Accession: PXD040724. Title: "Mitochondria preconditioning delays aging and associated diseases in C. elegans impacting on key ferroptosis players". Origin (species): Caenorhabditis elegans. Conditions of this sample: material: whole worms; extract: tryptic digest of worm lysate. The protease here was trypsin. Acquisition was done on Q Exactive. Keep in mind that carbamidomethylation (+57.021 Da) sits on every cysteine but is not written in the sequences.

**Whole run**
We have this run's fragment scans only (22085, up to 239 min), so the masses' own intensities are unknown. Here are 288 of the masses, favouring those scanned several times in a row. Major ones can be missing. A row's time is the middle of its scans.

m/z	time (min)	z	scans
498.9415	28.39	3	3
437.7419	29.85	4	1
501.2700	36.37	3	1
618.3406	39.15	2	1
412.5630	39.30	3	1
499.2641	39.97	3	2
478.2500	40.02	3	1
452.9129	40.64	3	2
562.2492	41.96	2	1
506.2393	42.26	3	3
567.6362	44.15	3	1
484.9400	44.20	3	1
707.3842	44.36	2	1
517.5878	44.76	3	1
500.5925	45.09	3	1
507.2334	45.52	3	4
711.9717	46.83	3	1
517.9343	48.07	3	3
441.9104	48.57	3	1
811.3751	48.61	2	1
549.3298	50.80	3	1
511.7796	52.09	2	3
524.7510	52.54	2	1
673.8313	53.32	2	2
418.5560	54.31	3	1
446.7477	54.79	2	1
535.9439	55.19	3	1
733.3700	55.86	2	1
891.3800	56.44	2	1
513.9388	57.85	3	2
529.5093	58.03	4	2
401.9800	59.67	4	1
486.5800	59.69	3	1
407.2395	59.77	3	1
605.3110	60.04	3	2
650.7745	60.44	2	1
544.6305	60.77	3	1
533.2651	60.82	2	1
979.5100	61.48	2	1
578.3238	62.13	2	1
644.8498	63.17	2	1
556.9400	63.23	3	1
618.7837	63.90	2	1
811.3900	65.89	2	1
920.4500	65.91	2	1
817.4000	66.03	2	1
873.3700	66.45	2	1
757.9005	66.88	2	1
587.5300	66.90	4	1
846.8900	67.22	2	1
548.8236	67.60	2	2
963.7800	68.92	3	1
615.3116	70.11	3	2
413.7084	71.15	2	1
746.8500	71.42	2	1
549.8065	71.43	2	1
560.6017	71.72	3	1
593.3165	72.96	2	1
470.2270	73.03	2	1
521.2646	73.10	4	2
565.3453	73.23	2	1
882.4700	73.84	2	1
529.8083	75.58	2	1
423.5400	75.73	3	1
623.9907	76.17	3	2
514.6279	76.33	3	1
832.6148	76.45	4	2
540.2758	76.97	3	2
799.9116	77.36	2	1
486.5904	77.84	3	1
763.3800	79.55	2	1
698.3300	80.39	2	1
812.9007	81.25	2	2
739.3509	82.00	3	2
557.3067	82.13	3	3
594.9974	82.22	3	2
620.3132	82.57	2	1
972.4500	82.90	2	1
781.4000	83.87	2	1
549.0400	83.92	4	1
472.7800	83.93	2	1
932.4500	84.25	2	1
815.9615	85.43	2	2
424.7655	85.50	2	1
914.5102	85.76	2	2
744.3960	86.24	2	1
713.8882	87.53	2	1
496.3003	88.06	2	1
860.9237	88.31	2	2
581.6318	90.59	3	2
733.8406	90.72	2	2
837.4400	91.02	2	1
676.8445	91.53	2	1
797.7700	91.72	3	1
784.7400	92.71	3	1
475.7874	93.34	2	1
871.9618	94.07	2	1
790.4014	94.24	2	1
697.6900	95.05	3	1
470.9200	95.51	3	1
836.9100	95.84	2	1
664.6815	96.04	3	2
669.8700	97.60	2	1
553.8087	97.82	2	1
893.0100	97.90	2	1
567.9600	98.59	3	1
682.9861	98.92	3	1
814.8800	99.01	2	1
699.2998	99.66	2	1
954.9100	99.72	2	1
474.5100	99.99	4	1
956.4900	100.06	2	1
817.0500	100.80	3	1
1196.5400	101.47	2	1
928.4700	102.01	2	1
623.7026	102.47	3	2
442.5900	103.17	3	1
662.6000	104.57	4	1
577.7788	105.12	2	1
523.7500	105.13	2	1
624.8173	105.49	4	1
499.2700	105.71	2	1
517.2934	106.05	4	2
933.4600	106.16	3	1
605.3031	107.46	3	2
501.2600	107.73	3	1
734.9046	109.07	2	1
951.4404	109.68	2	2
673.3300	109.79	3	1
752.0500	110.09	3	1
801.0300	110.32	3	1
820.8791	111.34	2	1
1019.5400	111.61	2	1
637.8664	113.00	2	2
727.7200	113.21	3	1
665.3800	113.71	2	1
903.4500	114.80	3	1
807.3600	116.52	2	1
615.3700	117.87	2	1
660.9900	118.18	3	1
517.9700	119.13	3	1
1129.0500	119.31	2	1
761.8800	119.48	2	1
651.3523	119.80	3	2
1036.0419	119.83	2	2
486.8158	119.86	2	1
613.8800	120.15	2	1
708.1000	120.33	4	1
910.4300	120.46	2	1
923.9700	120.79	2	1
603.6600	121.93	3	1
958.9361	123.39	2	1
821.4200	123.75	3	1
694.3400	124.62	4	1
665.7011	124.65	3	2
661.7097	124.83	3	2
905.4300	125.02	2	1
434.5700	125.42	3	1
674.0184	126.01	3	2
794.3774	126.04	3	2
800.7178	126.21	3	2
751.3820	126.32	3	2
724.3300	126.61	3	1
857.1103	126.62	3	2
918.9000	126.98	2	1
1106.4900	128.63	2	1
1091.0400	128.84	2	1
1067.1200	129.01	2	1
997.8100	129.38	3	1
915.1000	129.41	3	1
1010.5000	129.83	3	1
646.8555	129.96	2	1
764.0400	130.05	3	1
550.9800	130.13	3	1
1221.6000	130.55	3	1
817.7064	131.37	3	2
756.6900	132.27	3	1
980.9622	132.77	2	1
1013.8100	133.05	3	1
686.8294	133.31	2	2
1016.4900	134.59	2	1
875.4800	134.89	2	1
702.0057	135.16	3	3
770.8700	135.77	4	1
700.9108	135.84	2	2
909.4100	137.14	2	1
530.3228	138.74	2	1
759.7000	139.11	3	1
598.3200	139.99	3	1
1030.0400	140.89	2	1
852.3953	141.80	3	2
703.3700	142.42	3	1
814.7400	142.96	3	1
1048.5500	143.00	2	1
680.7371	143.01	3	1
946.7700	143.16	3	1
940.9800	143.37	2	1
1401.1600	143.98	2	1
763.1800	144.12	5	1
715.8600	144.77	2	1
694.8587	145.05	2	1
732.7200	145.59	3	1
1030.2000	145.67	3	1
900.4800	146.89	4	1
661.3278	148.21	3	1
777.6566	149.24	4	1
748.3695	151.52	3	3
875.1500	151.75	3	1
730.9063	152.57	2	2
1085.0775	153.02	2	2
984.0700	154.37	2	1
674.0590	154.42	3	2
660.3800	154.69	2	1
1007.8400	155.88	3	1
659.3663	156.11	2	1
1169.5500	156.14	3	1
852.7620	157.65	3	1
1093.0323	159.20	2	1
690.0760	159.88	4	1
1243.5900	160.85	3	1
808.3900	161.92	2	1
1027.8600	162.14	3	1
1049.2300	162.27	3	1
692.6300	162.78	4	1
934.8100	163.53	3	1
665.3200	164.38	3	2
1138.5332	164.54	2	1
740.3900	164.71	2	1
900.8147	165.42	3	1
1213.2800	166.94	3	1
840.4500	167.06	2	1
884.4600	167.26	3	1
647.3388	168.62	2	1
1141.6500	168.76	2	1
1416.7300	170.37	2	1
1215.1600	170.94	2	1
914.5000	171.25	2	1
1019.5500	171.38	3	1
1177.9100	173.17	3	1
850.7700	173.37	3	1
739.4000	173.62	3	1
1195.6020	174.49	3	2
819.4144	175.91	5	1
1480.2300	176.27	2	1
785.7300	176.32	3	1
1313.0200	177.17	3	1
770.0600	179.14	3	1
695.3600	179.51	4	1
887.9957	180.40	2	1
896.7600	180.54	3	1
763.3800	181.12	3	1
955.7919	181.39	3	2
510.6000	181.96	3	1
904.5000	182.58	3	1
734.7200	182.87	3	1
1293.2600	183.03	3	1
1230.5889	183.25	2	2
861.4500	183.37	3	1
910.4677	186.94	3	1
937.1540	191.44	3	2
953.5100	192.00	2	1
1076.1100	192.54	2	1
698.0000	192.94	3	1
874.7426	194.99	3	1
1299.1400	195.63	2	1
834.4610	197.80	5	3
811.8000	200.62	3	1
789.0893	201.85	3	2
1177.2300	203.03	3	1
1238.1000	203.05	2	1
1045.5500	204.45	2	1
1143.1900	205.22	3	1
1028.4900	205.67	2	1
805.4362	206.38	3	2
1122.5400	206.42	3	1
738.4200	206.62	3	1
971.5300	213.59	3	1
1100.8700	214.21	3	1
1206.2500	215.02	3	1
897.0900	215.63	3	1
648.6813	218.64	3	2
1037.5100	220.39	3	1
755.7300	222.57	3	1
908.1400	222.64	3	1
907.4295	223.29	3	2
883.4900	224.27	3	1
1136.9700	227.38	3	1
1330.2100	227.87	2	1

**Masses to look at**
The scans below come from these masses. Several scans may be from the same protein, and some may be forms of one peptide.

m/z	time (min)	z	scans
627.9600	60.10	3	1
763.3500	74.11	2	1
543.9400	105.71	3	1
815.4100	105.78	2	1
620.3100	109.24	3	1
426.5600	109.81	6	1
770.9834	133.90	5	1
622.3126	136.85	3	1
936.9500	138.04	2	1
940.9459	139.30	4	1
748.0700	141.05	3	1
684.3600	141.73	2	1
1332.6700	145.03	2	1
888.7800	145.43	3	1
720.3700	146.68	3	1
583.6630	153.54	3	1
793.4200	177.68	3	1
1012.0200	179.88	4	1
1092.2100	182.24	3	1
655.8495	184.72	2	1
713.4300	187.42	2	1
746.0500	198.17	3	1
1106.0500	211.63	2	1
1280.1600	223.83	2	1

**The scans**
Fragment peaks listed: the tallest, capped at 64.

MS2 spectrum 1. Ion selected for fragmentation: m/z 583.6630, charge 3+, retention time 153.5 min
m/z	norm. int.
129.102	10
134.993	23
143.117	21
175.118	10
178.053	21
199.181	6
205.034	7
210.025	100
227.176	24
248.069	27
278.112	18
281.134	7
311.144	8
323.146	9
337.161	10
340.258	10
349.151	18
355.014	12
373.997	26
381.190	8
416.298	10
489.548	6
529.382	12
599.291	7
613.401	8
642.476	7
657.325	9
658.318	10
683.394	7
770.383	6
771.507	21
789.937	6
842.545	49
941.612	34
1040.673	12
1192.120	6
Peptide matches:
1. SCNYALVVAELIIKR [99%]
Assigned peaks:
175.118: y(1)
416.298: y(3)
529.382: y(4)
771.507: y(6)
842.545: y(7)
941.612: y(8)
1040.673: y(9)
248.069: b(2)
340.258: int. LII
349.151: int. NYA

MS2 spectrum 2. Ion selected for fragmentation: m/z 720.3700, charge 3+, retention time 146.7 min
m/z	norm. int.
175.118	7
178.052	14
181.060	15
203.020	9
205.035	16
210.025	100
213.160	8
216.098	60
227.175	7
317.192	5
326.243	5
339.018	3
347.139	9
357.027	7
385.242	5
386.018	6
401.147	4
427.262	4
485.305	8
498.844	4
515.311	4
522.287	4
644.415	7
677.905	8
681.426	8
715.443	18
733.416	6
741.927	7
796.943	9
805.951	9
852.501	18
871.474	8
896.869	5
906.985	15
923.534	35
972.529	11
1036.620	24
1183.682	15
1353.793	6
Peptide matches:
1. SQMAMEQGLFLAHALTIAAR [90%]
Assigned peaks:
175.118: y(1)
317.192: y(3)
644.415: y(6)
715.443: y(7)
852.501: y(8)
923.534: y(9)
1036.620: y(10)
1183.682: y(11)
1353.793: y(13)
805.951: y(15)++
871.474: y(16)++
906.985: y(17)++
216.098: b(2)
347.139: b(3)
796.943: y(15)-H2O++
401.147: b(4)-NH3

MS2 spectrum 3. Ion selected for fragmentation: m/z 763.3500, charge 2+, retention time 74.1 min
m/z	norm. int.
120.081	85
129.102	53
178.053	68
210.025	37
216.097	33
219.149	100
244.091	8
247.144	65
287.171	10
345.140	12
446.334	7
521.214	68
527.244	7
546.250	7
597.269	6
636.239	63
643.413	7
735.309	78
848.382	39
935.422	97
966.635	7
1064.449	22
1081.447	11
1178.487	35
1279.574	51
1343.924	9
Peptide matches:
1. FVTNESLVDACDR [99%]
Assigned peaks:
521.214: y(4)
636.239: y(5)
735.309: y(6)
848.382: y(7)
935.422: y(8)
1064.449: y(9)
1178.487: y(10)
1279.574: y(11)
247.144: b(2)
219.149: a(2)
216.097: int. TN
244.091: int. NE
345.140: int. TNE
120.081: imm. F

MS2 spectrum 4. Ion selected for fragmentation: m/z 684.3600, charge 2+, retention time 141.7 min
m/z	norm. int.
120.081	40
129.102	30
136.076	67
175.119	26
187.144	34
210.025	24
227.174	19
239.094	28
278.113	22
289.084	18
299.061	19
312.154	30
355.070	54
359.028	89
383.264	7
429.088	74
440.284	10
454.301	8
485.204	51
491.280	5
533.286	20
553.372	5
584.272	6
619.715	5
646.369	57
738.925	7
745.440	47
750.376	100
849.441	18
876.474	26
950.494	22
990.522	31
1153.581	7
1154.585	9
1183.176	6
Peptide matches:
1. LTYNMVLNLMR [99%]
Assigned peaks:
175.119: y(1)
533.286: y(4)
646.369: y(5)
745.440: y(6)
876.474: y(7)
990.522: y(8)
1153.581: y(9)
187.144: a(2)
440.284: int. VLNL
136.076: imm. Y
1154.585: y(9) 13C

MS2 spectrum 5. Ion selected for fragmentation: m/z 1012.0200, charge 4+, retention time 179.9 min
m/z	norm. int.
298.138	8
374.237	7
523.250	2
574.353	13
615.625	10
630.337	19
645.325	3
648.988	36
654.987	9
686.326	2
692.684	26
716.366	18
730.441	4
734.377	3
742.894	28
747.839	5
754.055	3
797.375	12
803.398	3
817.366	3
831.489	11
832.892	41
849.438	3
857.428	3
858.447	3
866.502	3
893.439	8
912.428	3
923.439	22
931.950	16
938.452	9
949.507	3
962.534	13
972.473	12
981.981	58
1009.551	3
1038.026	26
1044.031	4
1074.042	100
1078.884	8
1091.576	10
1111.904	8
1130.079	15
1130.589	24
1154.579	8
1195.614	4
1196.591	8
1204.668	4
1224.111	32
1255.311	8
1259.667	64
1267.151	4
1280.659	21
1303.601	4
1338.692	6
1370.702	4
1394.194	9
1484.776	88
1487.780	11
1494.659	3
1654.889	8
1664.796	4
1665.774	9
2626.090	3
Peptide matches:
1. FVDPADRHPALCDVAPTVLAIMGLPQPAEMTGVSIVQK with an M+1 precursor [90%]
Assigned peaks:
374.237: y(3)
574.353: y(5)
730.441: y(7)
831.489: y(8)
962.534: y(9)
1091.576: y(10)
1259.667: y(12)
630.337: y(12)++
1484.776: y(14)
742.894: y(14)++
1654.889: y(16)
938.452: b(8)
1494.659: b(13)
747.839: b(13)++
797.375: b(14)++
1664.796: b(15)
832.892: b(15)++
931.950: b(17)++
1038.026: b(19)++
1130.079: b(21)++
1195.614: b(22)++
1224.111: b(23)++
1280.659: b(24)++
1370.702: y(13)-NH3
734.377: y(14)-NH3++
923.439: b(17)-NH3++
972.473: b(18)-H2O++
298.138: int. PAE
523.250: int. PQPAE
1130.589: b(21)++ 13C

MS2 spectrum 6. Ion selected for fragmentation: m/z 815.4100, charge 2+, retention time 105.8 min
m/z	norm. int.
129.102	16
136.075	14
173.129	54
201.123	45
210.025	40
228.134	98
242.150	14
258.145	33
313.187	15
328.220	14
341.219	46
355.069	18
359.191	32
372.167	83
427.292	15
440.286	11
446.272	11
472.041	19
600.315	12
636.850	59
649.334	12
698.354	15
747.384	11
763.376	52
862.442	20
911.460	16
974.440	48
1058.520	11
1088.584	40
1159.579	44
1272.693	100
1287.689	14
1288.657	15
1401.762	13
Peptide matches:
1. YAHVTFFFNGGLEK [90%]
Assigned peaks:
911.460: y(8)
1058.520: y(9)
1159.579: y(10)
698.354: y(12)++
372.167: b(3)
129.102: y(1)-H2O
258.145: y(2)-H2O
228.134: int. GGL
136.075: imm. Y

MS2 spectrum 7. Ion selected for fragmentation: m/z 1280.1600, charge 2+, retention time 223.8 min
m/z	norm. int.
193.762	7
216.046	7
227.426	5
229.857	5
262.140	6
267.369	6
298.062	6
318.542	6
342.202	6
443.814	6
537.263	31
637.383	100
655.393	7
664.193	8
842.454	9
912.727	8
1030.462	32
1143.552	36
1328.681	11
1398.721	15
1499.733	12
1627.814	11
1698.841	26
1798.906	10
Peptide matches:
1. GIFNTLDVAQTAALLSCFVFQDK with an M+1 precursor [85%]
2. GIFN(+0.98)TLDVAQTAALLSCFVFQDK [5%]
The 1 Da shift has two readings: isotope or deamidation.
Assigned peaks for the first candidate:
262.140: y(2)
537.263: y(4)
1030.462: y(8)
1143.552: y(9)
1398.721: y(12)
1499.733: y(13)
1627.814: y(14)
1698.841: y(15)
842.454: b(8)-H2O

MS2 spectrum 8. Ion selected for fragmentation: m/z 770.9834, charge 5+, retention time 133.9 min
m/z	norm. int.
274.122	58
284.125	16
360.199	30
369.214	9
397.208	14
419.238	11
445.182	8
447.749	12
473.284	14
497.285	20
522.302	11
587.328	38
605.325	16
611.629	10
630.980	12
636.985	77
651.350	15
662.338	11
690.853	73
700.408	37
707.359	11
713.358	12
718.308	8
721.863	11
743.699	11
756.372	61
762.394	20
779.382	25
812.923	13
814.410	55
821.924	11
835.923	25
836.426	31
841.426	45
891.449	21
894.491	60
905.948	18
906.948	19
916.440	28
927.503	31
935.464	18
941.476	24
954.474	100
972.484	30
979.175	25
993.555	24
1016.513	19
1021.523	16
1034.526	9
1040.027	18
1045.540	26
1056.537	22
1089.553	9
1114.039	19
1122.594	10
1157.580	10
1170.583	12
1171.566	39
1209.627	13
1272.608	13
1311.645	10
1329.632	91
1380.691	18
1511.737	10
Peptide matches:
1. LCSGNWAQIEAHGLHVGLPEGLMGNSEVGHLNIGAGR [99%]
Assigned peaks:
360.199: y(4)
473.284: y(5)
587.328: y(6)
700.408: y(7)
419.238: y(8)++
894.491: y(9)
447.749: y(9)++
993.555: y(10)
497.285: y(10)++
1122.594: y(11)
1209.627: y(12)
605.325: y(12)++
662.338: y(13)++
1380.691: y(14)
690.853: y(14)++
1511.737: y(15)
756.372: y(15)++
812.923: y(16)++
841.426: y(17)++
905.948: y(18)++
954.474: y(19)++
1157.580: y(23)++
1021.523: y(30)+++
274.122: b(2)
972.484: b(18)++
1114.039: b(21)++
1170.583: b(22)++
284.125: int. PEG
397.208: int. GLPE
445.182: int. SGNW

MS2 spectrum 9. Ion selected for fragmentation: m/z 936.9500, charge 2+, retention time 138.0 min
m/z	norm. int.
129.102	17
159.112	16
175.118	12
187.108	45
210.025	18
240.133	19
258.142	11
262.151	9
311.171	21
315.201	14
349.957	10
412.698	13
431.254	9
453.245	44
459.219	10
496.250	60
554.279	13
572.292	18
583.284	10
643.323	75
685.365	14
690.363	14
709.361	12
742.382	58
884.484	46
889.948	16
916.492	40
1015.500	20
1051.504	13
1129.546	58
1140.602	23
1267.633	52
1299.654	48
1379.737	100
Peptide matches:
1. SVASNDGLNCIVFSFSR [99%]
Assigned peaks:
175.118: y(1)
262.151: y(2)
496.250: y(4)
643.323: y(5)
742.382: y(6)
1015.500: y(8)
1129.546: y(9)
1299.654: y(11)
187.108: b(2)
258.142: b(3)
459.219: b(5)
240.133: b(3)-H2O
159.112: a(2)

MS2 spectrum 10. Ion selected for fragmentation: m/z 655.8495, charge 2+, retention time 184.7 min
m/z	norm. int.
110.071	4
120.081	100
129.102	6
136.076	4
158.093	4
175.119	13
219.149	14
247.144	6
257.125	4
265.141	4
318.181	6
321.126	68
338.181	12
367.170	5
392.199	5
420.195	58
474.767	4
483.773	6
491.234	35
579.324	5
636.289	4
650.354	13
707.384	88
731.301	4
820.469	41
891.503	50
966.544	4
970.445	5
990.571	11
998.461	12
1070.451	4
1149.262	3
Peptide matches:
1. (+42.01)-MFVALGAQIYR [99%]
Assigned peaks:
175.119: y(1)
338.181: y(2)
579.324: y(4)
707.384: y(6)
820.469: y(7)
891.503: y(8)
990.571: y(9)
321.126: b(2)
420.195: b(3)
491.234: b(4)
158.093: y(1)-NH3
392.199: a(3)
219.149: int. FV-CO
247.144: int. FV
257.125: int. GAQ
318.181: int. FVA
120.081: imm. F
136.076: imm. Y

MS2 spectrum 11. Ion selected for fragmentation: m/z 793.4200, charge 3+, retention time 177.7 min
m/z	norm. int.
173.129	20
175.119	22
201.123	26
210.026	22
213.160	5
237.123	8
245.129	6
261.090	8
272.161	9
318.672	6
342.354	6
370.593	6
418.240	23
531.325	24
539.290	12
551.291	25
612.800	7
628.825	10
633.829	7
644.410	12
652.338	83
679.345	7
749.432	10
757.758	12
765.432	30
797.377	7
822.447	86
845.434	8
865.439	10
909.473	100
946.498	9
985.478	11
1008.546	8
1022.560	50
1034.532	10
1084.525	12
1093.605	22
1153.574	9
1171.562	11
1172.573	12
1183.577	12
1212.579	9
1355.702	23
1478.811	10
Peptide matches: unassigned

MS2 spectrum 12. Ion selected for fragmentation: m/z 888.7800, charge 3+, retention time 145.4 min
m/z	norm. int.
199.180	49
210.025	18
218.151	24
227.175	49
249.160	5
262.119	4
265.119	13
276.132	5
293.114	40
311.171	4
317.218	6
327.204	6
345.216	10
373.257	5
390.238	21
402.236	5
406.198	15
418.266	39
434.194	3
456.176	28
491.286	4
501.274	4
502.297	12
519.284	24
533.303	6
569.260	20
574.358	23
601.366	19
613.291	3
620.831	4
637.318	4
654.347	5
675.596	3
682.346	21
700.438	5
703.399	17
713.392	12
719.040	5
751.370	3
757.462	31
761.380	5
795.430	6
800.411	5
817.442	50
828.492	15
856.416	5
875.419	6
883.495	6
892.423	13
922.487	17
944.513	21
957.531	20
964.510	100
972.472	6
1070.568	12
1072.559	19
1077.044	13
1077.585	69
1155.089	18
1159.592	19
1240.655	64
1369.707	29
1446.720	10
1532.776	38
Peptide matches:
1. INVAYEAMIGGVGETSDEAGVVEVVR [99%]
Assigned peaks:
373.257: y(3)
502.297: y(4)
601.366: y(5)
700.438: y(6)
757.462: y(7)
828.492: y(8)
957.531: y(9)
1072.559: y(10)
1159.592: y(11)
1446.720: y(14)
327.204: b(3)
761.380: b(7)
892.423: b(8)

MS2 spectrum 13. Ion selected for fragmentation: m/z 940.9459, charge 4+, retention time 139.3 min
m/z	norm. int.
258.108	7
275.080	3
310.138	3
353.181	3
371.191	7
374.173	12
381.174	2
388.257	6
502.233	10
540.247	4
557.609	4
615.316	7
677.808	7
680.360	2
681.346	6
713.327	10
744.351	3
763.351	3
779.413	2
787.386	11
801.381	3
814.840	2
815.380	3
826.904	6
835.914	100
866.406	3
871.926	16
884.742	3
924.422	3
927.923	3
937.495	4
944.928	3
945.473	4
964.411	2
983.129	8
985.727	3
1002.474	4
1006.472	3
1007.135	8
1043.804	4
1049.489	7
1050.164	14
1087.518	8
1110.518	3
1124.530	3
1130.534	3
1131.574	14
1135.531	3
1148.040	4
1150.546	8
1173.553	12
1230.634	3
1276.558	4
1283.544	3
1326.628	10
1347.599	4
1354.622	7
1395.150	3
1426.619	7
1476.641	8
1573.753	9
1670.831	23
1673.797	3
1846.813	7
Peptide matches:
1. MIEQLEAGTHPFIMCNFAPPDMVGHTGVYEAAVK [90%]
Assigned peaks:
388.257: y(4)
680.360: y(6)
937.495: y(9)
1131.574: y(11)
1230.634: y(12)
681.346: y(13)++
1573.753: y(15)
787.386: y(15)++
1670.831: y(16)
835.914: y(16)++
557.609: y(16)+++
1006.472: y(28)+++
1049.489: y(29)+++
374.173: b(3)
502.233: b(4)
615.316: b(5)
744.351: b(6)
1110.518: b(10)
1354.622: b(12)
826.904: y(16)-H2O++
927.923: b(16)-H2O++
258.108: int. EQ
275.080: int. CN
310.138: int. PPD
353.181: int. IEQ-H2O
371.191: int. IEQ
381.174: int. APPD
540.247: int. PPDMV

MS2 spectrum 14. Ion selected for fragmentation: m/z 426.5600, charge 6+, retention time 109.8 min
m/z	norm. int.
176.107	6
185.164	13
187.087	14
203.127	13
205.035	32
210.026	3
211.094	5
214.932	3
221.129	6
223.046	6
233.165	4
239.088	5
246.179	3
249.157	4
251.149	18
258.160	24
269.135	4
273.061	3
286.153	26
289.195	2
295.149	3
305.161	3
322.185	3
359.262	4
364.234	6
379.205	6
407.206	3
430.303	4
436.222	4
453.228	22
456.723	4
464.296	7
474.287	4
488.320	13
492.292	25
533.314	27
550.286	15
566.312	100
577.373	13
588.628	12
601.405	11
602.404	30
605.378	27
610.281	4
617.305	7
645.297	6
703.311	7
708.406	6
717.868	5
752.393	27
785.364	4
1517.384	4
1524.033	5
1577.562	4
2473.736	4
Peptide matches:
1. LHLAGLVSDGGVHSHIDHMFALVK with an M+1 precursor [90%]
Assigned peaks:
246.179: y(2)
359.262: y(3)
430.303: y(4)
577.373: y(5)
289.195: y(5)++
708.406: y(6)
717.868: y(12)++
617.305: y(17)+++
251.149: b(2)
364.234: b(3)
492.292: b(5)
605.378: b(6)
474.287: b(5)-H2O
464.296: a(5)

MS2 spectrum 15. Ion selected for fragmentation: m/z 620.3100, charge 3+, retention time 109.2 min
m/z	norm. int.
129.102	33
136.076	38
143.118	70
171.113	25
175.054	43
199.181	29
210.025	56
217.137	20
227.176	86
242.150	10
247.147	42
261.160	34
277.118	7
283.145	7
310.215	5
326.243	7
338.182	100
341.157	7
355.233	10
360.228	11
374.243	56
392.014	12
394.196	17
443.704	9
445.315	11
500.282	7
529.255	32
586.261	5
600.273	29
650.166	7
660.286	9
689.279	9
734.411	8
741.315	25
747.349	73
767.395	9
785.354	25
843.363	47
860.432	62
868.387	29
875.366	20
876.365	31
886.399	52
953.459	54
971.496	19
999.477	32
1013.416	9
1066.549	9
Peptide matches:
1. GRVQNDDTIIFFDYR [90%]
Assigned peaks:
338.182: y(2)
600.273: y(4)
747.349: y(5)
860.432: y(6)
785.354: b(7)
886.399: b(8)
443.704: b(8)++
999.477: b(9)
868.387: b(8)-H2O
971.496: a(9)
374.243: int. IIF
136.076: imm. Y

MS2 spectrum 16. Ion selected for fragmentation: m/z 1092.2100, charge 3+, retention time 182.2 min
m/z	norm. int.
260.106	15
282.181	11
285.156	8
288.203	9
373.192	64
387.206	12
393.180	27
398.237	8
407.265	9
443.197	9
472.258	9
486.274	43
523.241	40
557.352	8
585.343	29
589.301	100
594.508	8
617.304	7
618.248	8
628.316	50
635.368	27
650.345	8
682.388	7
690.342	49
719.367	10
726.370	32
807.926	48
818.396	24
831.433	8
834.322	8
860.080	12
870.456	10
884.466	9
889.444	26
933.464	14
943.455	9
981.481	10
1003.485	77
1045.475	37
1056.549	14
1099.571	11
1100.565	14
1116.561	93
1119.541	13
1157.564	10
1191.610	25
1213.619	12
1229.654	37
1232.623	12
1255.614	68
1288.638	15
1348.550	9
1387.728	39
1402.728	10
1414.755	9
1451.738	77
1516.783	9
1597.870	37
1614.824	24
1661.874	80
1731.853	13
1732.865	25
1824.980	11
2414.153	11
Peptide matches:
1. VCLIVIDGWGVSEDPYGNAILNAQTPVMDK [99%]
Assigned peaks:
393.180: y(3)
589.301: y(5)
690.342: y(6)
818.396: y(7)
889.444: y(8)
1003.485: y(9)
1116.561: y(10)
1229.654: y(11)
1414.755: y(13)
1731.853: y(16)
1451.738: y(27)++
260.106: b(2)
373.192: b(3)
486.274: b(4)
585.343: b(5)
1056.549: b(9)
387.206: int. CLI
443.197: int. PVMD
1732.865: y(16) 13C

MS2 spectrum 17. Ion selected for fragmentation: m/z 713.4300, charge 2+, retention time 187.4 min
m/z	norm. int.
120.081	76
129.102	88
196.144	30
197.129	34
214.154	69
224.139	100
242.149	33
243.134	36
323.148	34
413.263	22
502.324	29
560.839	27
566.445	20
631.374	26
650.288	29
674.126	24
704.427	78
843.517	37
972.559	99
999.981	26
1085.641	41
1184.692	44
Peptide matches:
1. QLVLEVIELLEK [99%]
Assigned peaks:
502.324: y(4)
843.517: y(7)
972.559: y(8)
1085.641: y(9)
242.149: b(2)
129.102: y(1)-H2O
224.139: b(2)-H2O
214.154: a(2)
704.427: p-H2O++
243.134: int. LE

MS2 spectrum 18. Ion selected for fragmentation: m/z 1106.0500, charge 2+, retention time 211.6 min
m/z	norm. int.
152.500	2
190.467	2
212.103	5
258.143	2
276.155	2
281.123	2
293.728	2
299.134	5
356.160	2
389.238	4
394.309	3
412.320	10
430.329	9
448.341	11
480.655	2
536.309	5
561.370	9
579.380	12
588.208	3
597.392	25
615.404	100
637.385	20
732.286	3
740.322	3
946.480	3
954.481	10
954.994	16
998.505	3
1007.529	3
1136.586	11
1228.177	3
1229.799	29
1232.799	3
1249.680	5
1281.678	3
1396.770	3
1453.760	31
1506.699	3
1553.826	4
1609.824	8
Peptide matches:
1. DTSPNSGVGFLEQTLEFLEK [90%]
Assigned peaks:
276.155: y(2)
389.238: y(3)
536.309: y(4)
1007.529: y(8)
1136.586: y(9)
1249.680: y(10)
1453.760: y(12)
1609.824: y(14)
954.481: y(17)++
258.143: y(2)-H2O
740.322: b(8)-H2O
281.123: int. SPN-H2O
299.134: int. SPN

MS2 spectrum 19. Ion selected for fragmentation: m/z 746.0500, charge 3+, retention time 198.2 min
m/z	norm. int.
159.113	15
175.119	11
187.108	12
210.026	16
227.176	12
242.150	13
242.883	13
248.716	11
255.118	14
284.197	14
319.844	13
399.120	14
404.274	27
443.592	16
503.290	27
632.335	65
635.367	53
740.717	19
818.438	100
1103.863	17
Peptide matches:
1. SVIQYLDELEDISVESLQR [90%]
Assigned peaks:
175.119: y(1)
503.290: y(4)
632.335: y(5)
818.438: y(7)
187.108: b(2)
159.113: a(2)
242.150: int. IQ

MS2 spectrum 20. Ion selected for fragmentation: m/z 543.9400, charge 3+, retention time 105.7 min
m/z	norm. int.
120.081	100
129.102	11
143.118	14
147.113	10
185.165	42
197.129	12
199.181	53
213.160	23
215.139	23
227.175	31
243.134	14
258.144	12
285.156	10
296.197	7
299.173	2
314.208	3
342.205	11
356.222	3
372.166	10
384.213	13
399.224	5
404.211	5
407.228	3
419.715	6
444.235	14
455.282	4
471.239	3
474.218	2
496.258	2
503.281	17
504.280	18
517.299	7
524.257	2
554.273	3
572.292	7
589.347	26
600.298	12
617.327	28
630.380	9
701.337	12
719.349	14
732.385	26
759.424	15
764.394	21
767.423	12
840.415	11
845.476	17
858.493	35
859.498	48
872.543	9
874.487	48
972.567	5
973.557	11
Peptide matches:
1. YAHVTFFFNGGLEK [99%]
Assigned peaks:
147.113: y(1)
503.281: y(5)
617.327: y(6)
764.394: y(7)
372.166: b(3)
471.239: b(4)
572.292: b(5)
719.349: b(6)
129.102: y(1)-H2O
258.144: y(2)-H2O
600.298: y(6)-NH3
554.273: b(5)-H2O
701.337: b(6)-H2O
120.081: imm. F

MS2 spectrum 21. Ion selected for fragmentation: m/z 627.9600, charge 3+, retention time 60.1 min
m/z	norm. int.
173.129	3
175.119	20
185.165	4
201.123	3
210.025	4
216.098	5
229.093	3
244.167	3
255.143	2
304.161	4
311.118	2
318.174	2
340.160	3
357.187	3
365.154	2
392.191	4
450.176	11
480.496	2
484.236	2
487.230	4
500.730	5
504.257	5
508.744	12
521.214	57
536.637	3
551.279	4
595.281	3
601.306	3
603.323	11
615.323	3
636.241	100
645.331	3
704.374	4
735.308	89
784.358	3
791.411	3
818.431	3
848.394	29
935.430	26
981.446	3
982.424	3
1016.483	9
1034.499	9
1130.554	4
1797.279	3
Against scan 3, this peptide measures about 356.17 Da heavier. Shared peaks include that scan's y(4), y(5), y(6), y(7) and y(8). Shifted by that mass: that scan's b(2) to 603.323 (b(5) here).
Peptide matches:
1. NNKFVTNESLVDACDR [99%]
Assigned peaks:
175.119: y(1)
450.176: y(3)
521.214: y(4)
636.241: y(5)
735.308: y(6)
848.394: y(7)
935.430: y(8)
229.093: b(2)
357.187: b(3)
504.257: b(4)
603.323: b(5)
704.374: b(6)
1034.499: b(9)
340.160: b(3)-NH3
487.230: b(4)-NH3
1016.483: b(9)-H2O
508.744: b(9)-H2O++
1130.554: b(10)-NH3
173.129: int. VT-CO
201.123: int. VT
216.098: int. TN

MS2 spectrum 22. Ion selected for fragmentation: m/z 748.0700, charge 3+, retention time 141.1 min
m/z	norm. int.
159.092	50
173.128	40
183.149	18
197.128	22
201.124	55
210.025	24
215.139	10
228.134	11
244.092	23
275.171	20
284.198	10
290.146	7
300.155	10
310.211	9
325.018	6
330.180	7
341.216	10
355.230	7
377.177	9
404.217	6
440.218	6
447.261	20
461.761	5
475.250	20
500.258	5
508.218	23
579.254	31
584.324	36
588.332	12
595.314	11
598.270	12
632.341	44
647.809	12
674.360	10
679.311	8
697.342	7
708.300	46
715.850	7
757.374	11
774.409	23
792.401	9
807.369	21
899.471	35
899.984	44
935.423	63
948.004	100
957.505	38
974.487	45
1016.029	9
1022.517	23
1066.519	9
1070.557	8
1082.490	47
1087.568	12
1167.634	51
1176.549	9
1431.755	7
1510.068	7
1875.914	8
Peptide matches:
1. SLFPPASNKNVLAEWLAEQK [99%]
Assigned peaks:
275.171: y(2)
404.217: y(3)
475.250: y(4)
588.332: y(5)
774.409: y(6)
974.487: y(8)
1087.568: y(9)
899.471: y(16)++
948.004: y(17)++
632.341: y(17)+++
201.124: b(2)
757.374: y(6)-NH3
1070.557: y(9)-NH3
330.180: b(3)-H2O
595.314: b(6)-H2O
173.128: a(2)
284.198: int. VLA
159.092: imm. W

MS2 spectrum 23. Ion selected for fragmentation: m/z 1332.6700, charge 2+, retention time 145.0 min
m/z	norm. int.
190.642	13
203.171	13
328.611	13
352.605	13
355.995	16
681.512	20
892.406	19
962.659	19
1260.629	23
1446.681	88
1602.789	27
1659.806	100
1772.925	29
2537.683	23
Peptide matches:
1. INVAYEAMIGGVGETSDEAGVVEVVR [60%]
2. other [40%]
Assigned peaks:
1260.629: y(12)
1446.681: y(14)
1602.789: y(16)
1659.806: y(17)
1772.925: y(18)
892.406: b(8)

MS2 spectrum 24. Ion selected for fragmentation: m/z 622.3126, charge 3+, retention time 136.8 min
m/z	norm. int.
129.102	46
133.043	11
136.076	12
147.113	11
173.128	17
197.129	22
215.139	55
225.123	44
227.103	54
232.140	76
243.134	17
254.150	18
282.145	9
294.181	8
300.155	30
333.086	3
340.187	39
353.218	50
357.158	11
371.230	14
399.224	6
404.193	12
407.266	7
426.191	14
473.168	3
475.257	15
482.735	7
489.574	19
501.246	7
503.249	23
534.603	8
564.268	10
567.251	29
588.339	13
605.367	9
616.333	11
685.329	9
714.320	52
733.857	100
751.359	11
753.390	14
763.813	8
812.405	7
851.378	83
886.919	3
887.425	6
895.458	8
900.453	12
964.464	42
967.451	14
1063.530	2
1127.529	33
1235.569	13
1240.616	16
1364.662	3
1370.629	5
Peptide matches:
1. ELGVPELYLHFYGDGR [99%]
Assigned peaks:
232.140: y(2)
404.193: y(4)
567.251: y(5)
714.320: y(6)
851.378: y(7)
426.191: y(7)++
964.464: y(8)
482.735: y(8)++
1127.529: y(9)
564.268: y(9)++
1240.616: y(10)
685.329: y(11)++
733.857: y(12)++
243.134: b(2)
300.155: b(3)
399.224: b(4)
225.123: b(2)-H2O
282.145: b(3)-H2O
215.139: a(2)
371.230: a(4)
197.129: int. VP
227.103: int. PE
254.150: int. GVP
340.187: int. PEL
503.249: int. PELY
616.333: int. PELYL
753.390: int. PELYLH
136.076: imm. Y

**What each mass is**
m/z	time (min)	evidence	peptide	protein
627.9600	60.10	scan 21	NNKFVTNESLVDACDR	ipgm-1
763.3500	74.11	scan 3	FVTNESLVDACDR	ipgm-1
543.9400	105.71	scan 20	YAHVTFFFNGGLEK	ipgm-1
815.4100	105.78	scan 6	YAHVTFFFNGGLEK	ipgm-1
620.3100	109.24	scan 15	GRVQNDDTIIFFDYR	ipgm-1
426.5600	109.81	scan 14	LHLAGLVSDGGVHSHIDHMFALVK with an M+1 precursor	ipgm-1
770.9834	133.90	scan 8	LCSGNWAQIEAHGLHVGLPEGLMGNSEVGHLNIGAGR	ipgm-1
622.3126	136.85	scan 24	ELGVPELYLHFYGDGR	ipgm-1
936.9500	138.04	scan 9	SVASNDGLNCIVFSFSR	mtr-4
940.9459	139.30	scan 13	MIEQLEAGTHPFIMCNFAPPDMVGHTGVYEAAVK	ipgm-1
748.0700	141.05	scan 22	SLFPPASNKNVLAEWLAEQK	ipgm-1
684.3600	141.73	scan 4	LTYNMVLNLMR	mtr-4
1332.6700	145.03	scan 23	INVAYEAMIGGVGETSDEAGVVEVVR (uncertain)	ipgm-1, if the peptide is right
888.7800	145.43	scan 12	INVAYEAMIGGVGETSDEAGVVEVVR	ipgm-1
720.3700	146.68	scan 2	SQMAMEQGLFLAHALTIAAR	acox-1.2
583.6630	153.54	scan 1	SCNYALVVAELIIKR	acox-1.2
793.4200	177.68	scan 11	unlabelled	-
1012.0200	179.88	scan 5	FVDPADRHPALCDVAPTVLAIMGLPQPAEMTGVSIVQK with an M+1 precursor	ipgm-1
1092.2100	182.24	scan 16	VCLIVIDGWGVSEDPYGNAILNAQTPVMDK	ipgm-1
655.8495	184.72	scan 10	(+42.01)-MFVALGAQIYR	ipgm-1
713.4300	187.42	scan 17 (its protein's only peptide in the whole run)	QLVLEVIELLEK	letm-1 (rests on one peptide)
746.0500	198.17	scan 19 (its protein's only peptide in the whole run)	SVIQYLDELEDISVESLQR	dnj-27 (rests on one peptide)
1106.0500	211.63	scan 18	DTSPNSGVGFLEQTLEFLEK	ipgm-1
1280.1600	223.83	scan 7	GIFNTLDVAQTAALLSCFVFQDK with an M+1 precursor	mtr-4

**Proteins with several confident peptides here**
- Scans 1 and 2: 2 peptides of Acyl-coenzyme A oxidase acox-1.2 (acox-1.2, O62137). These scans cover residues 194-208 and 294-313 of its 661 residues.
- Scans 3, 5, 6, 8, 10, 12, 13, 14, 15, 16, 18, 20, 21, 22 and 24: 14 peptides of 2,3-bisphosphoglycerate-independent phosphoglycerate mutase (ipgm-1, G5EFZ1). These scans cover residues 1-11, 31-97, 112-127, 135-158, 162-197, 223-248, 270-284, 329-348, 360-373, 406-439 and 501-538 of its 539 residues. Scan 23 may belong here too.
- Scans 4, 7 and 9: 3 peptides of mRNA transport homolog 4 (mtr-4, Q23223). These scans cover residues 367-383, 552-562 and 880-902 of its 1026 residues.